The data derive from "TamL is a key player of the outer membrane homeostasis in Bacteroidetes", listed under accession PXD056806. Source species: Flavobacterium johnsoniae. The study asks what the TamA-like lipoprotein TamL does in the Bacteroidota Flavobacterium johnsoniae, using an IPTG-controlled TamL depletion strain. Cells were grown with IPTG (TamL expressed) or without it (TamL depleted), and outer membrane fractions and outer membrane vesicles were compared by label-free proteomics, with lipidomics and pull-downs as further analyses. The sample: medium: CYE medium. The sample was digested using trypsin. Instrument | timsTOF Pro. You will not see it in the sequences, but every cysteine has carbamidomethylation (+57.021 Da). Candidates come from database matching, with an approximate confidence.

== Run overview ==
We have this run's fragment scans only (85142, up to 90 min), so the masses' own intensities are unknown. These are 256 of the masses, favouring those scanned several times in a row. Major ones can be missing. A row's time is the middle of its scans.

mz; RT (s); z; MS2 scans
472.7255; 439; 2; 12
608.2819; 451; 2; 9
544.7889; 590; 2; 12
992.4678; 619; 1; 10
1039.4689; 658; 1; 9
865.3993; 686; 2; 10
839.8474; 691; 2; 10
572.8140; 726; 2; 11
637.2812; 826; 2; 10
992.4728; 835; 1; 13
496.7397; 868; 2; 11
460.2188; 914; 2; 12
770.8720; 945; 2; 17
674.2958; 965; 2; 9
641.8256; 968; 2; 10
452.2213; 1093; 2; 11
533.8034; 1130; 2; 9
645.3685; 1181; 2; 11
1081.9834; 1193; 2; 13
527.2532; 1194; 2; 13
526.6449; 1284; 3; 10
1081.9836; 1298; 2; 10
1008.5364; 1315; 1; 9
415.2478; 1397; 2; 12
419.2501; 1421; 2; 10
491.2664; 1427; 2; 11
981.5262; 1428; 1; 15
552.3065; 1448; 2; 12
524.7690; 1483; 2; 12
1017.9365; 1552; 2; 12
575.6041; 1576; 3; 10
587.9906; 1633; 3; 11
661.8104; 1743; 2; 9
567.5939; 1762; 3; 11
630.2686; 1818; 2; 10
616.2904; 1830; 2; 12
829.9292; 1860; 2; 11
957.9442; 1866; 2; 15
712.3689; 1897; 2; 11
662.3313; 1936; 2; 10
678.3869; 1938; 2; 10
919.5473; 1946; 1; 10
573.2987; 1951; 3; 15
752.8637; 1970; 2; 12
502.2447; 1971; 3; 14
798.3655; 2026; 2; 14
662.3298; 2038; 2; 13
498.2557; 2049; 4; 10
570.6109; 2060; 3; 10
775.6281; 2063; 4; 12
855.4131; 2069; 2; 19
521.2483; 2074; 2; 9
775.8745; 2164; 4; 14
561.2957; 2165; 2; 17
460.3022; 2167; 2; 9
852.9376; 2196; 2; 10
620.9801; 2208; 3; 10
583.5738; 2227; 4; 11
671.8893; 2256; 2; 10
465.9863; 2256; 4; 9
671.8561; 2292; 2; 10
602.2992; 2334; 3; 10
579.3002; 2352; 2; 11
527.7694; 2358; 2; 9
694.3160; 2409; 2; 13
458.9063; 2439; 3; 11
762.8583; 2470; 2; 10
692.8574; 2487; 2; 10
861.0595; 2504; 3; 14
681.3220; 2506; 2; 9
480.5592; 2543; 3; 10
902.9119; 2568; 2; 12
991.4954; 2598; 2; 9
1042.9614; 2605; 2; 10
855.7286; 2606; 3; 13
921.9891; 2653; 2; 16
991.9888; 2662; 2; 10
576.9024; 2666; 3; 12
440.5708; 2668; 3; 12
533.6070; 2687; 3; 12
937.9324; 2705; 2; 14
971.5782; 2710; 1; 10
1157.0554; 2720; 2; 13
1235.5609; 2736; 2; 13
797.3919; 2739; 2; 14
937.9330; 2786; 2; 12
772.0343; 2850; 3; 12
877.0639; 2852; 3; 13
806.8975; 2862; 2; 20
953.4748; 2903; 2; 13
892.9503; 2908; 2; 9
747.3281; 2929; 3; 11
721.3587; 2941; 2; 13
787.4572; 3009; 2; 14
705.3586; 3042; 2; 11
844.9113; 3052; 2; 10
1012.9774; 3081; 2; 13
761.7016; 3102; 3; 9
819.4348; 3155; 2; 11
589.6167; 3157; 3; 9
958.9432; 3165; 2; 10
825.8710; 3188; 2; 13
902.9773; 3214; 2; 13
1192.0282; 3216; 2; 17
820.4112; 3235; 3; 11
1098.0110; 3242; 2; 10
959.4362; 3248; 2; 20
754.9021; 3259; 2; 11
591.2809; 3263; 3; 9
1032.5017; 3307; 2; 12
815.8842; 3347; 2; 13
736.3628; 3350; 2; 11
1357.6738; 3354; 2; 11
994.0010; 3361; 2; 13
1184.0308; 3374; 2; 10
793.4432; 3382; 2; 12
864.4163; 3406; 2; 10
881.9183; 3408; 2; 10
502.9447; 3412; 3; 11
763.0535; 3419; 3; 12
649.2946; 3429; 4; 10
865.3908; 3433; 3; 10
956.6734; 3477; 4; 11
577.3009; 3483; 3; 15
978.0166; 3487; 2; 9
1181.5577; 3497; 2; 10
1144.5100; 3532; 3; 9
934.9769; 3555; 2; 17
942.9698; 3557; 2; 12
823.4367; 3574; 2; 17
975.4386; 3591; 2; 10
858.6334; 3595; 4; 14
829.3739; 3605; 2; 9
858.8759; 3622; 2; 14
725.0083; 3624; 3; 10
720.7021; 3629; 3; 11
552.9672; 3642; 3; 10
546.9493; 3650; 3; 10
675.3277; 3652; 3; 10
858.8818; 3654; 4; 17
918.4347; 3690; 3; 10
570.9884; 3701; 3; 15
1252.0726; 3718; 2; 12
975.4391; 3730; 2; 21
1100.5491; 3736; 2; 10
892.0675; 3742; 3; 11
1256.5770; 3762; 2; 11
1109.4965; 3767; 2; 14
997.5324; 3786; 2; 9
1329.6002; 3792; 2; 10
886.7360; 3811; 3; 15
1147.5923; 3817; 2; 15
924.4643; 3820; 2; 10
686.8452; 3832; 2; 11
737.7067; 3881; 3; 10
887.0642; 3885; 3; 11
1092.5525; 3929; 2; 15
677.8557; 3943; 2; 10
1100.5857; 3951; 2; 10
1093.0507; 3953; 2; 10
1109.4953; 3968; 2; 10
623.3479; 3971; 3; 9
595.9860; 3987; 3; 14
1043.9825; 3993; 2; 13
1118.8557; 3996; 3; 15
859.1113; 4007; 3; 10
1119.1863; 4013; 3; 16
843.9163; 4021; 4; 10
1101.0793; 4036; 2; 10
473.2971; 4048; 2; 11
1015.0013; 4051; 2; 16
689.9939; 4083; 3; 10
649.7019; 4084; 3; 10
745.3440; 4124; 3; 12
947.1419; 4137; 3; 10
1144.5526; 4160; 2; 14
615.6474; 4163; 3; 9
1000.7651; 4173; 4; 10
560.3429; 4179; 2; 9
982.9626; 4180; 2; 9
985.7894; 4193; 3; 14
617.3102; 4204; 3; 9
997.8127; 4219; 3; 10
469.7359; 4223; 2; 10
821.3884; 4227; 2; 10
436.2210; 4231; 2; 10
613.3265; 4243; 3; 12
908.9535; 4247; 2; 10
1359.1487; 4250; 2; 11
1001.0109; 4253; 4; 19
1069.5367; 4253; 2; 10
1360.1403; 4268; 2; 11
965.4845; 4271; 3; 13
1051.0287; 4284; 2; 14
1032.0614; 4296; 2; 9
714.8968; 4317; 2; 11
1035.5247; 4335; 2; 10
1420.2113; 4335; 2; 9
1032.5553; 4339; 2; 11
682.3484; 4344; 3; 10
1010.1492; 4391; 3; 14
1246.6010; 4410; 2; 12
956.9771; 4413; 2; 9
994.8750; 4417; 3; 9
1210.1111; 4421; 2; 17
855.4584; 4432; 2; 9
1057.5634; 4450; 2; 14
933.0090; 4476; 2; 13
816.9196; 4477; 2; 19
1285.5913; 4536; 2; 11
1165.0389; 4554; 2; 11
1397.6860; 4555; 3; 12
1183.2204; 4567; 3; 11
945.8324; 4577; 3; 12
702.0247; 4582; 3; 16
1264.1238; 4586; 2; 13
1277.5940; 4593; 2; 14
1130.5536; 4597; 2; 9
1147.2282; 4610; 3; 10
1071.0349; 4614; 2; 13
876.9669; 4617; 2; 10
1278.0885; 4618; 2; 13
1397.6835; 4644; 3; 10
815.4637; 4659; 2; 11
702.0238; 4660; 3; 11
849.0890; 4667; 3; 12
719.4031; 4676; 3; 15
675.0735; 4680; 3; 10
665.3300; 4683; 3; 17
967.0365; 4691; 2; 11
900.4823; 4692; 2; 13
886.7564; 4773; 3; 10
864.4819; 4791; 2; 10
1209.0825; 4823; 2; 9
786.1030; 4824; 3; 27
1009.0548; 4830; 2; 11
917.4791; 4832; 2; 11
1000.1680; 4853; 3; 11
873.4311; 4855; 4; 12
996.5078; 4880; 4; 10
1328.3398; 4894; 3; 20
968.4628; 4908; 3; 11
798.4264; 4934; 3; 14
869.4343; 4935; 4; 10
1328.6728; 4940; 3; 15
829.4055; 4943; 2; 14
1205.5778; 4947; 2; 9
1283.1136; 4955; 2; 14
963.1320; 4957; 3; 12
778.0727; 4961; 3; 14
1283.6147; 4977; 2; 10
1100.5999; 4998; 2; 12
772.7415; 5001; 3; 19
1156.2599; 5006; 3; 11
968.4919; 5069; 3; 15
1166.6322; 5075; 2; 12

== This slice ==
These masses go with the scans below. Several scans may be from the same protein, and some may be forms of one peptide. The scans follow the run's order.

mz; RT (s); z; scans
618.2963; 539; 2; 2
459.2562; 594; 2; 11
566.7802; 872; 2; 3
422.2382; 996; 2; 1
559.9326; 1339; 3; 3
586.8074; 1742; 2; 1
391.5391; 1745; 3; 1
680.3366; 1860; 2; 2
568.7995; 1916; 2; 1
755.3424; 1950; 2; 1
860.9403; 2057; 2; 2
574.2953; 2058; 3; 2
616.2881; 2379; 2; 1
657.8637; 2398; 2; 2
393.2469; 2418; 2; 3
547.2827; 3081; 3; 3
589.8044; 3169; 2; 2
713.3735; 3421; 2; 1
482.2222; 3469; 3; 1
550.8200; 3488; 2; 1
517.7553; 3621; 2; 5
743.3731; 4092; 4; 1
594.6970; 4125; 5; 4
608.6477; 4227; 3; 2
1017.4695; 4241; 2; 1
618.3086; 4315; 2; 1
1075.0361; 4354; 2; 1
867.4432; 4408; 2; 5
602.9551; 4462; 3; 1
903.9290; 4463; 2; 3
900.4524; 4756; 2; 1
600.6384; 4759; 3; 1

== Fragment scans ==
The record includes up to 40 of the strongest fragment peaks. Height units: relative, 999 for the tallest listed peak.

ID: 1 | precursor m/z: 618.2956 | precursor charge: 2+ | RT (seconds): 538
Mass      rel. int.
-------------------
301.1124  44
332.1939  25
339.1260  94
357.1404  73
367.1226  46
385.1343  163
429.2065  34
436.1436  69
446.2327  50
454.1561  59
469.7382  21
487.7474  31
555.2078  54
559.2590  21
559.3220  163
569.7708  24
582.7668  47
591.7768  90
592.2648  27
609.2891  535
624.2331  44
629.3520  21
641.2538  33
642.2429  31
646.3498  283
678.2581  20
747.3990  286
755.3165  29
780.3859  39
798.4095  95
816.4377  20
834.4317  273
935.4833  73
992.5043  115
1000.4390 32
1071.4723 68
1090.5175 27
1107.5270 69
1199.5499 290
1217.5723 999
Possible sequences: {"QDGTSTSLNNAK": 0.99}
Interpreted peaks:
332.1939: y(3)
446.2327: y(4)
559.3220: y(5)
646.3498: y(6)
747.3990: y(7)
834.4317: y(8)
935.4833: y(9)
992.5043: y(10)
1107.5270: y(11)
301.1124: b(3)
429.2065: y(4)-NH3
487.7474: y(10)-H2O++
1090.5175: y(11)-NH3
385.1343: b(4)-NH3
1000.4390: b(10)-H2O
1071.4723: b(11)-H2O
609.2891: p-H2O++

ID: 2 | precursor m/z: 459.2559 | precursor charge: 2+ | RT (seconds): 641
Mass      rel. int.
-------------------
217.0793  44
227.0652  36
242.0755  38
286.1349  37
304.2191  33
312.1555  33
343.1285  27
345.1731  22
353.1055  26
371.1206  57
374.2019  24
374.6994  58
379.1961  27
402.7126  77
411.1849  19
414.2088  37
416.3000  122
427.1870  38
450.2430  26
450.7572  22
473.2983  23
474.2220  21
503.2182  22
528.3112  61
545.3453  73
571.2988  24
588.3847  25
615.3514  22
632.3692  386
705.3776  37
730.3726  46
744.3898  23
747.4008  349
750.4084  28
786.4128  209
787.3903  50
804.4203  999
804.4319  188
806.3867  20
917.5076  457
Possible sequences: {"LGDSELKR": 0.99}
Interpreted peaks:
416.3000: y(3)
545.3453: y(4)
632.3692: y(5)
747.4008: y(6)
374.2019: y(6)++
804.4203: y(7)
402.7126: y(7)++
286.1349: b(3)
528.3112: y(4)-NH3
615.3514: y(5)-NH3
730.3726: y(6)-NH3
786.4128: y(7)-H2O
787.3903: y(7)-NH3
450.2430: p-H2O++
917.5076: p
217.0793: int. SE

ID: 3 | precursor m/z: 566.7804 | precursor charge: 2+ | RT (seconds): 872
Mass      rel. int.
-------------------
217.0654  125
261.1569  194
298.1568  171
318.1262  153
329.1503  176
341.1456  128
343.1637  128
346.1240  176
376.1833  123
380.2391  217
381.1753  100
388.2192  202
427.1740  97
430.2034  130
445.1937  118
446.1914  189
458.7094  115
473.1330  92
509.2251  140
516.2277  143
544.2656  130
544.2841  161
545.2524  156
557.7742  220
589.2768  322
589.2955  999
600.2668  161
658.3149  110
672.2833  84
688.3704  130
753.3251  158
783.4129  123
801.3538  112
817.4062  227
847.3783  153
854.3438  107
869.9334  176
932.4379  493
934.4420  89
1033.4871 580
Possible sequences: {"VTDEVNVDNK": 0.99}
Interpreted peaks:
261.1569: y(2)
376.1833: y(3)
589.2955: y(5)
688.3704: y(6)
817.4062: y(7)
932.4379: y(8)
1033.4871: y(9)
445.1937: b(4)
544.2656: b(5)
658.3149: b(6)
557.7742: p-H2O++
329.1503: int. NVD
343.1637: int. EVN
346.1240: int. TDE

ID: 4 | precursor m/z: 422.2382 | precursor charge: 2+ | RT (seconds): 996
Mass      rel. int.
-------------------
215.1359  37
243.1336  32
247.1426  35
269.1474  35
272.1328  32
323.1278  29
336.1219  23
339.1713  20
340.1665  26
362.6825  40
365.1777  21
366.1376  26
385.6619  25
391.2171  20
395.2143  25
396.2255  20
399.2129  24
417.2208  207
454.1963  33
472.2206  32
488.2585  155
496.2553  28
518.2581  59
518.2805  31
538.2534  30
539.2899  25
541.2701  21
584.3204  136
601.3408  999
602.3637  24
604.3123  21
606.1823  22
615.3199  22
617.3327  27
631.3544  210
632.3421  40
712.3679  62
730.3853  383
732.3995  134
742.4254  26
Possible sequences: {"LELAQNR": 0.99}
Interpreted peaks:
417.2208: y(3)
488.2585: y(4)
601.3408: y(5)
730.3853: y(6)
243.1336: b(2)
272.1328: y(2)-NH3
399.2129: y(3)-H2O
584.3204: y(5)-NH3
712.3679: y(6)-H2O

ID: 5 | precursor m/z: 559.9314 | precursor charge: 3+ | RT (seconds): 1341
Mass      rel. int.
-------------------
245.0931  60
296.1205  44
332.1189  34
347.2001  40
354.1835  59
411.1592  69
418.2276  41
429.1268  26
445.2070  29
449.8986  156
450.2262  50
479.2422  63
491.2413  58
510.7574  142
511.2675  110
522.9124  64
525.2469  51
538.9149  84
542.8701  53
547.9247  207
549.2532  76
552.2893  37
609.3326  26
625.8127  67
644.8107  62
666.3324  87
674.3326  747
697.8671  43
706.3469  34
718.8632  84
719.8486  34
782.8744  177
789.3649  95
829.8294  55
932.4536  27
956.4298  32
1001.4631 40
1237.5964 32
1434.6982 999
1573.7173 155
Possible sequences: {"NESPETASRPFDATR": 0.90}
Interpreted peaks:
347.2001: y(3)
706.3469: y(6)
510.7574: y(9)++
625.8127: y(11)++
674.3326: y(12)++
1434.6982: y(13)
445.2070: y(4)-NH3
932.4536: y(8)-NH3
552.2893: y(10)-H2O++
411.1592: b(4)-NH3

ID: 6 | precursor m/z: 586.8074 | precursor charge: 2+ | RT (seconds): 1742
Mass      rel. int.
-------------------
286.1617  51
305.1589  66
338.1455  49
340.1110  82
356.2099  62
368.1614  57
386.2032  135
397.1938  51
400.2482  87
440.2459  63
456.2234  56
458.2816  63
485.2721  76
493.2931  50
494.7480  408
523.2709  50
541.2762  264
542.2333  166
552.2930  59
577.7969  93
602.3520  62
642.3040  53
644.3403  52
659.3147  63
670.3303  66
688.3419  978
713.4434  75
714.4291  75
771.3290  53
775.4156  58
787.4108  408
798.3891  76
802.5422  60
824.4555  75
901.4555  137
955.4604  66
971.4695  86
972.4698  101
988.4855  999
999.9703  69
Possible sequences: {"AISNVFGEHAK": 0.99}
Interpreted peaks:
541.2762: y(5)
688.3419: y(6)
787.4108: y(7)
901.4555: y(8)
988.4855: y(9)
494.7480: y(9)++
386.2032: b(4)
485.2721: b(5)
955.4604: b(9)
670.3303: y(6)-H2O
577.7969: p-H2O++
338.1455: int. EHA

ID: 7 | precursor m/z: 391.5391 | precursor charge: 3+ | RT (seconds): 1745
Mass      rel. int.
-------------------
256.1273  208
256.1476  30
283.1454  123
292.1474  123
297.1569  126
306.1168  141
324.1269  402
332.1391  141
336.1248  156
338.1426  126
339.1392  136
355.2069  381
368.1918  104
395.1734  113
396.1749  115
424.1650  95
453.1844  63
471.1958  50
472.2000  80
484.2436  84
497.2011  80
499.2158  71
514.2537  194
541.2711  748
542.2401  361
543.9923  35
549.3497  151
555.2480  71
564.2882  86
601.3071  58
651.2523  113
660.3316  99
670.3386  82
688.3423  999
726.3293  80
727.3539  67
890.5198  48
Possible sequences: {"AISNVFGEHAK": 0.90}
Interpreted peaks:
355.2069: y(3)
484.2436: y(4)
541.2711: y(5)
688.3423: y(6)
670.3386: y(6)-H2O
368.1918: b(4)-H2O
471.1958: int. FGEH

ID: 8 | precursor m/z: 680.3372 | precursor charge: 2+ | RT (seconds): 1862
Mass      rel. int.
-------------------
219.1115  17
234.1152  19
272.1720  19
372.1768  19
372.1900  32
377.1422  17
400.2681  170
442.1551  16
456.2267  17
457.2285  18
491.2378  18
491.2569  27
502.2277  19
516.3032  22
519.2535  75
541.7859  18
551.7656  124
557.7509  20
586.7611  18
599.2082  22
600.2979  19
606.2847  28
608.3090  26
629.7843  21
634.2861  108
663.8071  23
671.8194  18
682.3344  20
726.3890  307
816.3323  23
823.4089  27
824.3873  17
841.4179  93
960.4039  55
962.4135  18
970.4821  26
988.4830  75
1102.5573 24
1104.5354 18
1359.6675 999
Possible sequences: {"SGINFDPNDPRK": 0.99}
Interpreted peaks:
400.2681: y(3)
726.3890: y(6)
841.4179: y(7)
988.4830: y(8)
551.7656: y(9)++
608.3090: y(10)++
372.1900: b(4)
519.2535: b(5)
634.2861: b(6)
960.4039: b(9)
823.4089: y(7)-H2O
824.3873: y(7)-NH3
970.4821: y(8)-H2O
502.2277: b(5)-NH3
606.2847: a(6)
671.8194: p-NH3++
1359.6675: p
377.1422: int. NFD
442.1551: int. DPND

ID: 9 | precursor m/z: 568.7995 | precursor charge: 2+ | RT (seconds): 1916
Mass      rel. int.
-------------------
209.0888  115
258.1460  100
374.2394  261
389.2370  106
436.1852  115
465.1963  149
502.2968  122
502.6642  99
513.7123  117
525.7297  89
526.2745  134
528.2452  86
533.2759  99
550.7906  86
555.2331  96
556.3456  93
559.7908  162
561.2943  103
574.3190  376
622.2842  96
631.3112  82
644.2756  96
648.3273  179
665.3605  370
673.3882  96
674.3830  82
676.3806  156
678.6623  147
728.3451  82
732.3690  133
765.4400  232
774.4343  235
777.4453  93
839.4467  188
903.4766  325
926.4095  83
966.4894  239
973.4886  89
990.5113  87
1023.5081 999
Possible sequences: {"IGSDVYQINK": 0.99}
Interpreted peaks:
374.2394: y(3)
502.2968: y(4)
665.3605: y(5)
966.4894: y(8)
1023.5081: y(9)
258.1460: b(3)
559.7908: p-H2O++
Further peaks fit a co-eluting peptide: FSETVGQEIK/2 at m/z 569.29, with y(3) 389.2370, b(4) 465.1963, y(5) 574.3190, y(6) 673.3882, y(7) 774.4343, y(8) 903.4766, y(9) 990.5113

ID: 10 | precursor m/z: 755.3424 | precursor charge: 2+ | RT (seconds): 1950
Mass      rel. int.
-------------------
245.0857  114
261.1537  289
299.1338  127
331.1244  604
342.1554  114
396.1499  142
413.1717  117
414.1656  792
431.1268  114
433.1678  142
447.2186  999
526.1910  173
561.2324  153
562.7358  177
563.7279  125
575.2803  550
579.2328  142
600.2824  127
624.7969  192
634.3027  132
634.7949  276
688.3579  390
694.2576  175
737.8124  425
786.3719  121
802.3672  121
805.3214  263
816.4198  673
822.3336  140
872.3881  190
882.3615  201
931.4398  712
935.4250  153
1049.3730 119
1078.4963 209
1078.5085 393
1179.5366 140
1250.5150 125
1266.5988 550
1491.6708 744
Possible sequences: {"DQSTFDQLQGENK": 0.99}
Interpreted peaks:
261.1537: y(2)
447.2186: y(4)
575.2803: y(5)
688.3579: y(6)
816.4198: y(7)
931.4398: y(8)
1078.5085: y(9)
1266.5988: y(11)
331.1244: b(3)
579.2328: b(5)
694.2576: b(6)
822.3336: b(7)
935.4250: b(8)
624.7969: y(11)-H2O++
414.1656: b(4)-H2O
561.2324: b(5)-H2O

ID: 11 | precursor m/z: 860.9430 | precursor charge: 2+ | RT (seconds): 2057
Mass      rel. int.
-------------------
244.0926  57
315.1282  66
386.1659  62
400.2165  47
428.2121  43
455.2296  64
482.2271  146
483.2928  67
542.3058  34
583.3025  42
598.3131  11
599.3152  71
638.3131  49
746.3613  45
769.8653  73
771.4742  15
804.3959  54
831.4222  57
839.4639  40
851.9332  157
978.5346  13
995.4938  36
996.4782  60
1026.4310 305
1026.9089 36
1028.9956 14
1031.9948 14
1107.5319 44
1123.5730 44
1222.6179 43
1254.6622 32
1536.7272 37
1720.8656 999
Possible sequences: {"IANEAVQIHGGYGYTK": 0.90}
Interpreted peaks:
995.4938: y(9)
1123.5730: y(10)
1222.6179: y(11)
1536.7272: y(14)
804.3959: y(15)++
428.2121: b(4)
598.3131: b(6)
839.4639: b(8)
482.2271: b(5)-NH3
400.2165: a(4)
851.9332: p-H2O++
1720.8656: p
315.1282: int. ANE
386.1659: int. ANEA

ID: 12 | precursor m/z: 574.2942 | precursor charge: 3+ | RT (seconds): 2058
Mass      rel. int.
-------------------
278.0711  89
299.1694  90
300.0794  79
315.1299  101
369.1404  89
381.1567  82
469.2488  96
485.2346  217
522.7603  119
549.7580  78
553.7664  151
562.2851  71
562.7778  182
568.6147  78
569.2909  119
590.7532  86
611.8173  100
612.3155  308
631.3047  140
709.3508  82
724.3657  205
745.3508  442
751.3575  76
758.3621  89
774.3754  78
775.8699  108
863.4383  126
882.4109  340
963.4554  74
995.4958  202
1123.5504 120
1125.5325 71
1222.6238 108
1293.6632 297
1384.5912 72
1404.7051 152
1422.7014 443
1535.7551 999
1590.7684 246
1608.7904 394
Same neutral mass as scan 11, in a different charge state and at about the same time. Shared peaks include that scan's y(9), y(10) and y(11).
Possible sequences: {"IANEAVQIHGGYGYTK": 0.99}
Interpreted peaks:
631.3047: y(5)
745.3508: y(7)
882.4109: y(8)
995.4958: y(9)
1123.5504: y(10)
562.2851: y(10)++
1222.6238: y(11)
611.8173: y(11)++
1293.6632: y(12)
1422.7014: y(13)
299.1694: b(3)
553.7664: y(10)-NH3++
1404.7051: y(13)-H2O
1590.7684: y(15)-NH3
709.3508: b(7)-NH3
568.6147: p-NH3+++
315.1299: int. ANE

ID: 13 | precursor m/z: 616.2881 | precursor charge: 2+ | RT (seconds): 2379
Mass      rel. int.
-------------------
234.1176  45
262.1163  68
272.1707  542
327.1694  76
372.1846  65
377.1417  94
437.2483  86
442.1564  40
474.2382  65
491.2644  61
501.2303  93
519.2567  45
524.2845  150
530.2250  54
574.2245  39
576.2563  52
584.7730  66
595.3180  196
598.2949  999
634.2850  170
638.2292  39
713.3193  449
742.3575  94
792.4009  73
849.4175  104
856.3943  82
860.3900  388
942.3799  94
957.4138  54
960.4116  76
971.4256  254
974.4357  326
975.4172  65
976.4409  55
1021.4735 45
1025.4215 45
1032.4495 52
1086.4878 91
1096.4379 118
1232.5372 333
Relative to scan 8, the neutral mass is about 128.10 Da lighter. The peaks in common include that scan's b(4), b(5), b(6) and b(9). Moved by the same mass: scan 8's y(3) to 272.1707 (y(2) here), y(6) to 598.2949 (y(5) here), y(7) to 713.3193 (y(6) here), y(8) to 860.3900 (y(7) here).
Possible sequences: {"SGINFDPNDPR": 0.99}
Interpreted peaks:
272.1707: y(2)
598.2949: y(5)
713.3193: y(6)
860.3900: y(7)
974.4357: y(8)
372.1846: b(4)
519.2567: b(5)
634.2850: b(6)
960.4116: b(9)
957.4138: y(8)-NH3
491.2644: a(5)
442.1564: int. DPND
Further peaks fit a co-eluting peptide: FNDNM(ox)ASYVR/2 at m/z 616.77, with b(2) 262.1163, y(3) 437.2483, y(4) 524.2845, y(5) 595.3180, b(5) 638.2292, y(6) 742.3575, y(7) 856.3943, y(8) 971.4256

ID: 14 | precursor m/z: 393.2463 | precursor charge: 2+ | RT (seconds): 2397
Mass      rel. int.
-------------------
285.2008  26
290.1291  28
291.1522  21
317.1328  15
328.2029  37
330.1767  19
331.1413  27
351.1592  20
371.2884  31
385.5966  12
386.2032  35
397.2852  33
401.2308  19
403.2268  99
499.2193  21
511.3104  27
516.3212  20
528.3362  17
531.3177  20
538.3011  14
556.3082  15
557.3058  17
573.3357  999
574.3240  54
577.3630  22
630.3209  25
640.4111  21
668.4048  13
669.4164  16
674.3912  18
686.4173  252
Possible sequences: {"VIGIIDR": 0.99}
Interpreted peaks:
403.2268: y(3)
516.3212: y(4)
573.3357: y(5)
686.4173: y(6)
386.2032: y(3)-NH3
556.3082: y(5)-NH3
668.4048: y(6)-H2O

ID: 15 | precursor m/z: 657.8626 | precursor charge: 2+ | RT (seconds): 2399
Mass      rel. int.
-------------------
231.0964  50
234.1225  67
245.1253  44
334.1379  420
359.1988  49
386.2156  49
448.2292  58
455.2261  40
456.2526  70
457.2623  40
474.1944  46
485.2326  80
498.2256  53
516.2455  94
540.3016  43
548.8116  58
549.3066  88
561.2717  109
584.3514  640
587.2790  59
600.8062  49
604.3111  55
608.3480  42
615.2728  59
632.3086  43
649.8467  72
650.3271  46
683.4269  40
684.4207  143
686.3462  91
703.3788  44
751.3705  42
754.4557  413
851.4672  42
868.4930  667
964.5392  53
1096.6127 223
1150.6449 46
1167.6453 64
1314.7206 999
Possible sequences: {"FADLNAVPRPSK": 0.99}
Interpreted peaks:
584.3514: y(5)
683.4269: y(6)
754.4557: y(7)
868.4930: y(8)
1096.6127: y(10)
548.8116: y(10)++
1167.6453: y(11)
334.1379: b(3)
561.2717: b(5)
632.3086: b(6)
851.4672: y(8)-NH3
964.5392: y(9)-NH3
540.3016: y(10)-NH3++
615.2728: b(6)-NH3
604.3111: a(6)
1314.7206: p

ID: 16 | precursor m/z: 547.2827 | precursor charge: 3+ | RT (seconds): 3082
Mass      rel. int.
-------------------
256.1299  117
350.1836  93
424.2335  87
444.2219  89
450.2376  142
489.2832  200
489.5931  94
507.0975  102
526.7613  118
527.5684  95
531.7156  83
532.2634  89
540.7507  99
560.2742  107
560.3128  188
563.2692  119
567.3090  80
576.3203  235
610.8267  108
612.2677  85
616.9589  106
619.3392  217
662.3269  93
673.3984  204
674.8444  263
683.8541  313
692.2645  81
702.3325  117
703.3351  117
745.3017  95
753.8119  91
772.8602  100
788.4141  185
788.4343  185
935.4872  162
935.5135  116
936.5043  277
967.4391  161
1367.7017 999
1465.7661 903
Possible sequences: {"SSVESSKFDLANSLR": 0.99}
Interpreted peaks:
489.2832: y(4)
560.3128: y(5)
673.3984: y(6)
788.4343: y(7)
935.4872: y(8)
619.3392: y(11)++
683.8541: y(12)++
1465.7661: y(13)
967.4391: b(9)
567.3090: y(10)-NH3++
610.8267: y(11)-NH3++
674.8444: y(12)-H2O++
256.1299: b(3)-H2O
450.2376: int. SSKF

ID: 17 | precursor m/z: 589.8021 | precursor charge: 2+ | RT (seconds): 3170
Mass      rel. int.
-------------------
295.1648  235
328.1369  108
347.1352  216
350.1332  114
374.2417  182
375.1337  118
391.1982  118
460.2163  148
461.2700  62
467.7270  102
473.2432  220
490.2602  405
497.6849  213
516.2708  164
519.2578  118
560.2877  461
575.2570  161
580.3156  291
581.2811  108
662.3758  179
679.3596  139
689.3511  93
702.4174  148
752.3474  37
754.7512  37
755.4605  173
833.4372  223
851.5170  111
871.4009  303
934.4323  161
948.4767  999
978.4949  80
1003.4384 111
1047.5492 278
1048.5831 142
Possible sequences: {"MVDMQLSNIK": 0.99}
Interpreted peaks:
374.2417: y(3)
461.2700: y(4)
702.4174: y(6)
948.4767: y(8)
1047.5492: y(9)
328.1369: b(3)-H2O
581.2811: p-NH3++
375.1337: int. DMQ

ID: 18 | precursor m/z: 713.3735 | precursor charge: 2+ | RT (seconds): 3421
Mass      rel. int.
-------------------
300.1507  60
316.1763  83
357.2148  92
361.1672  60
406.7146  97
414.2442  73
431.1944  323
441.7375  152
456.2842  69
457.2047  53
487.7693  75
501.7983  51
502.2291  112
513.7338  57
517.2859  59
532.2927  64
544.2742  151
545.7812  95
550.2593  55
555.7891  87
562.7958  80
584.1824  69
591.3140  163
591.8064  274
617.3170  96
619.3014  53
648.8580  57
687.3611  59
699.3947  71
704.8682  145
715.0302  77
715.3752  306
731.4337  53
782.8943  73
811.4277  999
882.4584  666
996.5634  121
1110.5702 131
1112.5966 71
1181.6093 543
Possible sequences: {"MIADIAPAHISMR": 0.99}
Interpreted peaks:
811.4277: y(7)
882.4584: y(8)
441.7375: y(8)++
1110.5702: y(10)
555.7891: y(10)++
1181.6093: y(11)
591.3140: y(11)++
431.1944: b(4)
544.2742: b(5)
517.2859: b(10)++
617.3170: b(12)-H2O++
704.8682: p-NH3++

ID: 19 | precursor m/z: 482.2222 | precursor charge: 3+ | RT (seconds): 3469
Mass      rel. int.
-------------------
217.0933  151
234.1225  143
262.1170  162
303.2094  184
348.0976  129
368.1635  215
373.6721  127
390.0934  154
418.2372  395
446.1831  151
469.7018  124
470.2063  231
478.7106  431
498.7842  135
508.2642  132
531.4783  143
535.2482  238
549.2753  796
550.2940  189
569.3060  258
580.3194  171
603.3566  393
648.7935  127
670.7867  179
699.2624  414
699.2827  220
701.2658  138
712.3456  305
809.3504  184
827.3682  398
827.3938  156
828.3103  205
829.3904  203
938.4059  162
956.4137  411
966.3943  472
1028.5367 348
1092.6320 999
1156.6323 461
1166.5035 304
Possible sequences: {"NFNIEDYMDRK": 0.99}
Interpreted peaks:
303.2094: y(2)
418.2372: y(3)
549.2753: y(4)
712.3456: y(5)
827.3682: y(6)
956.4137: y(7)
478.7106: y(7)++
535.2482: y(8)++
262.1170: b(2)
809.3504: y(6)-H2O
938.4059: y(7)-H2O
469.7018: y(7)-H2O++
470.2063: y(7)-NH3++
1166.5035: y(9)-NH3
234.1225: a(2)

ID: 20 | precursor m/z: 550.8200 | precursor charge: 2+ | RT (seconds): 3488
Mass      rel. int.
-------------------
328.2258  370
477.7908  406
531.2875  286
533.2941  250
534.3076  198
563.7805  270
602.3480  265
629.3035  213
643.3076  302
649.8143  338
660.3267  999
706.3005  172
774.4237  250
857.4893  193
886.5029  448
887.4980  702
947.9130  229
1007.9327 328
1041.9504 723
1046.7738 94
Possible sequences: {"TILIEIQDR": 0.99}
Interpreted peaks:
531.2875: y(4)
660.3267: y(5)
886.5029: y(7)
328.2258: b(3)
643.3076: y(5)-NH3

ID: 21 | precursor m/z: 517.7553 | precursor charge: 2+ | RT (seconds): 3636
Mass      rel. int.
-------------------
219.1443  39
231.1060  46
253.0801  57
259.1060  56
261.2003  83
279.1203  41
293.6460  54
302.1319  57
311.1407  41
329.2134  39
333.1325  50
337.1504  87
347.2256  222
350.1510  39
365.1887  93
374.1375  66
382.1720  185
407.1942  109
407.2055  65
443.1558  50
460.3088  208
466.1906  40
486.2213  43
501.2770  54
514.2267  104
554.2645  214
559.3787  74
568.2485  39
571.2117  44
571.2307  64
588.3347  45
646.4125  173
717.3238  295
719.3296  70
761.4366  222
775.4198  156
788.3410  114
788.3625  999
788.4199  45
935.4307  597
Possible sequences: {"VFAYFMEK": 0.99}
Interpreted peaks:
407.1942: y(3)
554.2645: y(4)
717.3238: y(5)
788.3625: y(6)
935.4307: y(7)
311.1407: int. YF
382.1720: int. FAY

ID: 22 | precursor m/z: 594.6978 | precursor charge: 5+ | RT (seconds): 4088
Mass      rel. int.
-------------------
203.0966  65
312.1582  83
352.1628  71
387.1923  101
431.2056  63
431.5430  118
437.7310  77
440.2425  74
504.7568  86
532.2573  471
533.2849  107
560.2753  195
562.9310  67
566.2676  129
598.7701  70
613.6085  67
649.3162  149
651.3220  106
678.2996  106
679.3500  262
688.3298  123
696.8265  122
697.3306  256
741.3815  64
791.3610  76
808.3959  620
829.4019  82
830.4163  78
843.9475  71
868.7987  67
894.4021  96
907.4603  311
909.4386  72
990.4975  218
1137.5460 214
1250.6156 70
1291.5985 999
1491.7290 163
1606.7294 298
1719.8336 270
Possible sequences: {"SIHNGGIEVTEIIDVTPMPHN(deam)GCRPPK": 0.90}
Interpreted peaks:
829.4019: y(7)
532.2573: y(9)++
1291.5985: y(11)
431.2056: y(11)+++
696.8265: y(12)++
1491.7290: y(13)
1606.7294: y(14)
1719.8336: y(15)
688.3298: y(18)+++
566.2676: b(6)
679.3500: b(7)
808.3959: b(8)
907.4603: b(9)
504.7568: b(10)++
1137.5460: b(11)
1250.6156: b(12)
909.4386: b(25)+++
791.3610: b(8)-NH3
990.4975: b(10)-H2O
560.2753: b(11)-H2O++

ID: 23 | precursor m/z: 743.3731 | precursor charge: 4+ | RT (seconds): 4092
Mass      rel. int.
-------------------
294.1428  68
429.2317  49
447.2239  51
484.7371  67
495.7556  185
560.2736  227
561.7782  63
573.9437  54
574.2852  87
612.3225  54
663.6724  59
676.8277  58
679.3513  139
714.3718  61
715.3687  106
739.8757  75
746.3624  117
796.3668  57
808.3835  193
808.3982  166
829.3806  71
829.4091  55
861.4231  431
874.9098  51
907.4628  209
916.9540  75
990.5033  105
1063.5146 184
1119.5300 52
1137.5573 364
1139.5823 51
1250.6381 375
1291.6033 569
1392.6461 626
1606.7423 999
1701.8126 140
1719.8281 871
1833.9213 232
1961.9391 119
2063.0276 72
Possible sequences: {"SIHNGGIEVTEIIDVTPMPHN(deam)GCRPPK via the M+1 peak": 0.90}
Interpreted peaks:
714.3718: y(6)
829.4091: y(7)
1063.5146: y(9)
1291.6033: y(11)
1392.6461: y(12)
746.3624: y(13)++
1606.7423: y(14)
1719.8281: y(15)
573.9437: y(15)+++
916.9540: y(16)++
1961.9391: y(17)
2063.0276: y(18)
679.3513: b(7)
808.3982: b(8)
907.4628: b(9)
1137.5573: b(11)
1250.6381: b(12)
739.8757: b(14)++
1701.8126: y(15)-H2O
990.5033: b(10)-H2O
495.7556: b(10)-H2O++
1119.5300: b(11)-H2O
560.2736: b(11)-H2O++
429.2317: int. IDVT
715.3687: y(6) isotope

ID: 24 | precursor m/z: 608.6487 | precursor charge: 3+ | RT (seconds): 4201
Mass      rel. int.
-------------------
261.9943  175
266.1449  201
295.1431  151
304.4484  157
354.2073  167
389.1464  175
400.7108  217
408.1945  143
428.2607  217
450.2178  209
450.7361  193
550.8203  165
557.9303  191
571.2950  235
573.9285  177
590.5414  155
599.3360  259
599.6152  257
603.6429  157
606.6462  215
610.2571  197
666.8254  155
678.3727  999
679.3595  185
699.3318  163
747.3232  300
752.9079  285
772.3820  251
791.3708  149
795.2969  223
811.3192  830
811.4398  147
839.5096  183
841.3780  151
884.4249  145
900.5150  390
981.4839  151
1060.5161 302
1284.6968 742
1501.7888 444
Possible sequences: {"KVSLIPDFISNCGM(ox)AR": 0.90}
Interpreted peaks:
450.2178: y(4)
811.3192: y(7)
900.5150: b(8)
550.8203: b(10)++
747.3232: y(7)-CH4SO
599.3360: b(11)-NH3++

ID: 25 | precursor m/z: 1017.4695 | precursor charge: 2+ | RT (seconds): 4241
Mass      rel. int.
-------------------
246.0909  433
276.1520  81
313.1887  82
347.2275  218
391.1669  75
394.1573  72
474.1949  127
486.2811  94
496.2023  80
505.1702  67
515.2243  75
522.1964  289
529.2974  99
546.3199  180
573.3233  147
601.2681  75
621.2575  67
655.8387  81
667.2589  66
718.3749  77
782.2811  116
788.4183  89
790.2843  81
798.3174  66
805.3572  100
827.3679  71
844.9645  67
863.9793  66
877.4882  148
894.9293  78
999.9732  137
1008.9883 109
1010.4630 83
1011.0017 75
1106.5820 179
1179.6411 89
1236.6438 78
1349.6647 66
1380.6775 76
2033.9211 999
Possible sequences: {"MNFEYNETQSMIAQSIK": 0.90}
Interpreted peaks:
347.2275: y(3)
546.3199: y(5)
877.4882: y(8)
1106.5820: y(10)
1349.6647: y(12)
894.9293: y(15)++
246.0909: b(2)
522.1964: b(4)
529.2974: y(5)-NH3
505.1702: b(4)-NH3
667.2589: b(5)-H2O
782.2811: b(6)-NH3
2033.9211: p

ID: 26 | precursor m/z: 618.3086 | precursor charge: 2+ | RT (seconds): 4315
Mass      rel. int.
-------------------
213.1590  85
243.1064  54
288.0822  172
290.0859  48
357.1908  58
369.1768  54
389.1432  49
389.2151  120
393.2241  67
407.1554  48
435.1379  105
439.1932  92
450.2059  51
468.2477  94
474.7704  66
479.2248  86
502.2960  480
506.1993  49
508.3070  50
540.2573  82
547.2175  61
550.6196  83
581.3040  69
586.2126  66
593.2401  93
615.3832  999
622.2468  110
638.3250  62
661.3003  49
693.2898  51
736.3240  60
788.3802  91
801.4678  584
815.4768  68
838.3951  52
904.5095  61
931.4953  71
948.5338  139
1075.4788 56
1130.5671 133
Possible sequences: {"DGDFWIINGAK": 0.99}
Interpreted peaks:
389.2151: y(4)
502.2960: y(5)
615.3832: y(6)
801.4678: y(7)
948.5338: y(8)
474.7704: y(8)++
288.0822: b(3)
931.4953: y(8)-NH3

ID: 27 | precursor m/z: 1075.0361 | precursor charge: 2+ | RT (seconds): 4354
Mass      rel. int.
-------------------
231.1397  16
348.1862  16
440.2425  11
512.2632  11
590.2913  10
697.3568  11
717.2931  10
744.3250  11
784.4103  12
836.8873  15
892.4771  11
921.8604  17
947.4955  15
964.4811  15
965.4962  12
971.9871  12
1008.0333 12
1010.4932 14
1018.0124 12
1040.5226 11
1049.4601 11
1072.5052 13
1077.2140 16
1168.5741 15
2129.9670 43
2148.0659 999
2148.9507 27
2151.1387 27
Possible sequences: {"DGNKLVANNM(ox)IPFEEINSK": 0.55}
Interpreted peaks:
348.1862: y(3)
1168.5741: b(11)-H2O

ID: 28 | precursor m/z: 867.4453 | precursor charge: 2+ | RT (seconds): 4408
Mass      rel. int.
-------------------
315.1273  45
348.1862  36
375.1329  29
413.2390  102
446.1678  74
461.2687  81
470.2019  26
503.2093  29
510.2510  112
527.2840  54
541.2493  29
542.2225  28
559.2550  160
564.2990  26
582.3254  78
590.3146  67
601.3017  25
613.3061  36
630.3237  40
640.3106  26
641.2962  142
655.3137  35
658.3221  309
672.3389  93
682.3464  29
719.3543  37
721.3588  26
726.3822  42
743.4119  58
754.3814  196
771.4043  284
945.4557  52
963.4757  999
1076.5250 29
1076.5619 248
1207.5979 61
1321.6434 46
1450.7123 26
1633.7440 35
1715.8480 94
Possible sequences: {"LVAENMIPFEEINSK": 0.99}
Interpreted peaks:
348.1862: y(3)
461.2687: y(4)
590.3146: y(5)
719.3543: y(6)
963.4757: y(8)
1076.5619: y(9)
1207.5979: y(10)
1321.6434: y(11)
413.2390: b(4)
527.2840: b(5)
658.3221: b(6)
771.4043: b(7)
945.4557: y(8)-H2O
510.2510: b(5)-NH3
640.3106: b(6)-H2O
641.2962: b(6)-NH3
754.3814: b(7)-NH3
630.3237: a(6)
743.4119: a(7)
315.1273: int. AEN
375.1329: int. ENM
446.1678: int. AENM
503.2093: int. PFEE

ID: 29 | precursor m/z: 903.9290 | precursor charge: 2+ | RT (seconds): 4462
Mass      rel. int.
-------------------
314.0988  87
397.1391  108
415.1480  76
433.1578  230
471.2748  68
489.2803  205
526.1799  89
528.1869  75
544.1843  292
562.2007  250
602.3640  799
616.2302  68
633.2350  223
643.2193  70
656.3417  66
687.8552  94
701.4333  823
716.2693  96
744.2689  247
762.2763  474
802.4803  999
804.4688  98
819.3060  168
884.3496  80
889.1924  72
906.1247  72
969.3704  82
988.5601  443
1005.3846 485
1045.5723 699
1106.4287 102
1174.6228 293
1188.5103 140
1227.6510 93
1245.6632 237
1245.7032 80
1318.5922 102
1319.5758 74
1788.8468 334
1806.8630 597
Possible sequences: {"DSETEAEGWTVINSLR": 0.99}
Interpreted peaks:
489.2803: y(4)
602.3640: y(5)
701.4333: y(6)
802.4803: y(7)
988.5601: y(8)
1045.5723: y(9)
1174.6228: y(10)
1245.6632: y(11)
687.8552: y(12)++
433.1578: b(4)
562.2007: b(5)
633.2350: b(6)
762.2763: b(7)
819.3060: b(8)
1005.3846: b(9)
1106.4287: b(10)
1318.5922: b(12)
471.2748: y(4)-H2O
1227.6510: y(11)-H2O
314.0988: b(3)-H2O
415.1480: b(4)-H2O
544.1843: b(5)-H2O
744.2689: b(7)-H2O
1806.8630: p

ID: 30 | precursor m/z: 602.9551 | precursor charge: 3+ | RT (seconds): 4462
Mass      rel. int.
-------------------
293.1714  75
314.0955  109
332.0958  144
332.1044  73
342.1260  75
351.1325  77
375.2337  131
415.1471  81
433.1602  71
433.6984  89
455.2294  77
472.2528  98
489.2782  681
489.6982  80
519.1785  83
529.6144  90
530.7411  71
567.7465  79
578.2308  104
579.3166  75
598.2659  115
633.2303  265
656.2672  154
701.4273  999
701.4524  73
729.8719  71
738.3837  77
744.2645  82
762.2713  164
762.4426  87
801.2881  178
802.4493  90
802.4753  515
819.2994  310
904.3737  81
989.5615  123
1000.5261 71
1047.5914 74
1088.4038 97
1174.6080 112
The same neutral mass as scan 29, in a different charge state and at about the same time. Recurring here: that scan's b(4), b(6), b(7), b(8), y(4), y(6), y(7) and y(10).
Possible sequences: {"DSETEAEGWTVINSLR": 0.99}
Interpreted peaks:
375.2337: y(3)
489.2782: y(4)
701.4273: y(6)
802.4753: y(7)
1174.6080: y(10)
738.3837: y(13)++
332.1044: b(3)
433.1602: b(4)
633.2303: b(6)
762.2713: b(7)
819.2994: b(8)
472.2528: y(4)-NH3
293.1714: y(5)-NH3++
729.8719: y(13)-NH3++
314.0955: b(3)-H2O
415.1471: b(4)-H2O
744.2645: b(7)-H2O
801.2881: b(8)-H2O
1088.4038: b(10)-H2O

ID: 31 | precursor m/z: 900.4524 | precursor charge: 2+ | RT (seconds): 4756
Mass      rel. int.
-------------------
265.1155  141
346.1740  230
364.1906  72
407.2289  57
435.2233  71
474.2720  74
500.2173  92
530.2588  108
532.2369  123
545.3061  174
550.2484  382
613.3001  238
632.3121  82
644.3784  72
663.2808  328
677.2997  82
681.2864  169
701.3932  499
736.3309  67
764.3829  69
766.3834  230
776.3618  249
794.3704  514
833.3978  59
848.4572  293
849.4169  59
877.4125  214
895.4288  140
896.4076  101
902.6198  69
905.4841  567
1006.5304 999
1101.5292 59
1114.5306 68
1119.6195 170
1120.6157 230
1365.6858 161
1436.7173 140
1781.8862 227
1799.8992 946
Possible sequences: {"YTVADMITGFGVAEAVR": 0.99}
Interpreted peaks:
474.2720: y(4)
545.3061: y(5)
644.3784: y(6)
701.3932: y(7)
848.4572: y(8)
905.4841: y(9)
1006.5304: y(10)
1119.6195: y(11)
1365.6858: y(13)
1436.7173: y(14)
265.1155: b(2)
364.1906: b(3)
435.2233: b(4)
550.2484: b(5)
681.2864: b(6)
794.3704: b(7)
895.4288: b(8)
346.1740: b(3)-H2O
532.2369: b(5)-H2O
663.2808: b(6)-H2O
776.3618: b(7)-H2O
877.4125: b(8)-H2O
407.2289: a(4)
766.3834: a(7)
1799.8992: p
1120.6157: y(11) isotope

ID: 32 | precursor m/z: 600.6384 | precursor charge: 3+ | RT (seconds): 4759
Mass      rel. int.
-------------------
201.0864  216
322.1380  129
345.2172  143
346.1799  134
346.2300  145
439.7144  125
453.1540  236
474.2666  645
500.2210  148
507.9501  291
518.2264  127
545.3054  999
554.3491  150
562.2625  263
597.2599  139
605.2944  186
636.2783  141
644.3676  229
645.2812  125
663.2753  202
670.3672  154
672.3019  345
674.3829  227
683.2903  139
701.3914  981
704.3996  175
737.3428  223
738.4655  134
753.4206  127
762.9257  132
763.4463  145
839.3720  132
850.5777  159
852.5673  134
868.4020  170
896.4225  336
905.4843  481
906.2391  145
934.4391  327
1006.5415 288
Same neutral mass as scan 31, at another charge and at about the same time. Shared peaks include that scan's y(4), y(5), y(6), y(7), y(9) and y(10).
Possible sequences: {"YTVADMITGFGVAEAVR": 0.90}
Interpreted peaks:
474.2666: y(4)
545.3054: y(5)
644.3676: y(6)
701.3914: y(7)
905.4843: y(9)
1006.5415: y(10)
346.1799: b(3)-H2O
663.2753: b(6)-H2O
934.4391: b(9)-H2O
201.0864: int. AE

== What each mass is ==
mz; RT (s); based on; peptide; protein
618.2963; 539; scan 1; QDGTSTSLNNAK; Outer membrane protein TolC (A0A1M5SL23)
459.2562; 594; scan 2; LGDSELKR; Outer membrane protein TolC (A0A1M5SL23)
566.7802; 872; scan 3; VTDEVNVDNK; Outer membrane protein TolC (A0A1M5SL23)
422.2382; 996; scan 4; LELAQNR; Outer membrane protein TolC (A0A1M5SL23)
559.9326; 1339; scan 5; NESPETASRPFDATR; 3-oxoacyl-[acyl-carrier-protein] synthase 2 (A0A1M5HCY0)
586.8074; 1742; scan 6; AISNVFGEHAK; 3-oxoacyl-[acyl-carrier-protein] synthase 2 (A0A1M5HCY0)
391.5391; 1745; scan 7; AISNVFGEHAK; 3-oxoacyl-[acyl-carrier-protein] synthase 2 (A0A1M5HCY0)
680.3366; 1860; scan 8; SGINFDPNDPRK; Glu/Leu/Phe/Val dehydrogenase, C terminal (A5FMS4)
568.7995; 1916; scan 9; IGSDVYQINK; HTH cro/C1-type domain-containing protein (A0A1M5FYR8)
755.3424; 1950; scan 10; DQSTFDQLQGENK; Candidate alpha-glycosyltransferase Glycosyltransferase family 4 (A5FN36)
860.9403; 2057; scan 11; IANEAVQIHGGYGYTK; Cyclohex-1-ene-1-carbonyl-CoA dehydrogenase (A0A1M5U932)
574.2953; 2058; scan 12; IANEAVQIHGGYGYTK; Cyclohex-1-ene-1-carbonyl-CoA dehydrogenase (A0A1M5U932)
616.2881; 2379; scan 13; SGINFDPNDPR; Glu/Leu/Phe/Val dehydrogenase, C terminal (A5FMS4)
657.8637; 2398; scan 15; FADLNAVPRPSK; Cytosol non-specific dipeptidase (A5FH86)
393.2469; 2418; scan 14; VIGIIDR; Glu/Leu/Phe/Val dehydrogenase, C terminal (A5FMS4)
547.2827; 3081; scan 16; SSVESSKFDLANSLR; Cytosol non-specific dipeptidase (A5FH86)
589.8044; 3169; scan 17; MVDMQLSNIK; murQ
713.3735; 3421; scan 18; MIADIAPAHISMR; 3-oxoacyl-[acyl-carrier-protein] synthase 2 (A0A1M5HCY0)
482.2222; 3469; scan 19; NFNIEDYMDRK; 3-oxoacyl-[acyl-carrier-protein] synthase 2 (A0A1M5HCY0)
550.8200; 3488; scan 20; TILIEIQDR; Corrinoid adenosyltransferase (A0A1J7CW48)
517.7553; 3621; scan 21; VFAYFMEK; Glu/Leu/Phe/Val dehydrogenase, C terminal (A5FMS4)
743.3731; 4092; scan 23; SIHNGGIEVTEIIDVTPMPHN(deam)GCRPPK via the M+1 peak; rpsK
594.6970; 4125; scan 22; SIHNGGIEVTEIIDVTPMPHN(deam)GCRPPK; rpsK
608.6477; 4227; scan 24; KVSLIPDFISNCGM(ox)AR; Glu/Leu/Phe/Val dehydrogenase, C terminal (A5FMS4)
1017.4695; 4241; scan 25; MNFEYNETQSMIAQSIK; Cyclohex-1-ene-1-carbonyl-CoA dehydrogenase (A0A1M5U932)
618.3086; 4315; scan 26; DGDFWIINGAK; Cyclohex-1-ene-1-carbonyl-CoA dehydrogenase (A0A1M5U932)
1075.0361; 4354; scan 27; DGNKLVANNM(ox)IPFEEINSK (uncertain); a variant or close relative of Glu/Leu/Phe/Val dehydrogenase, C terminal (A5FMS4), if the peptide is right
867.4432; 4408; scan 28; LVAENMIPFEEINSK; Glu/Leu/Phe/Val dehydrogenase, C terminal (A5FMS4)
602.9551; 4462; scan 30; DSETEAEGWTVINSLR; Glu/Leu/Phe/Val dehydrogenase, C terminal (A5FMS4)
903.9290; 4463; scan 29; DSETEAEGWTVINSLR; Glu/Leu/Phe/Val dehydrogenase, C terminal (A5FMS4)
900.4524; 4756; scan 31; YTVADMITGFGVAEAVR; Glu/Leu/Phe/Val dehydrogenase, C terminal (A5FMS4)
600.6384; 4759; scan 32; YTVADMITGFGVAEAVR; Glu/Leu/Phe/Val dehydrogenase, C terminal (A5FMS4)

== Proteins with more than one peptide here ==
- Scans 1, 2, 3 and 4: 4 peptides of Outer membrane protein TolC (SAMN05444388_11041, A0A1M5SL23). These scans cover residues 85-96, 129-136, 173-179 and 232-241 of its 436 residues.
- Scans 5, 6, 7, 18 and 19: 4 peptides of 3-oxoacyl-[acyl-carrier-protein] synthase 2 (SAMN05444388_101803, A0A1M5HCY0). These scans cover residues 56-66, 139-151, 214-228 and 319-329 of its 417 residues.
- Scans 8, 13, 14, 21, 24, 28, 29, 30, 31 and 32: 8 peptides of Glu/Leu/Phe/Val dehydrogenase, C terminal (Fjoh_0457, A5FMS4). These scans cover residues 21-36, 78-89, 178-194, 232-238, 265-279 and 338-361 of its 408 residues. Scan 27 may belong here too.
- Scans 11, 12, 25 and 26: 3 peptides of Cyclohex-1-ene-1-carbonyl-CoA dehydrogenase (SAMN05444388_11358, A0A1M5U932). These scans cover residues 1-17, 144-154 and 330-345 of its 380 residues.
- Scans 15 and 16: 2 peptides of Cytosol non-specific dipeptidase (Fjoh_2400, A5FH86). These scans cover residues 17-28 and 367-381 of its 486 residues.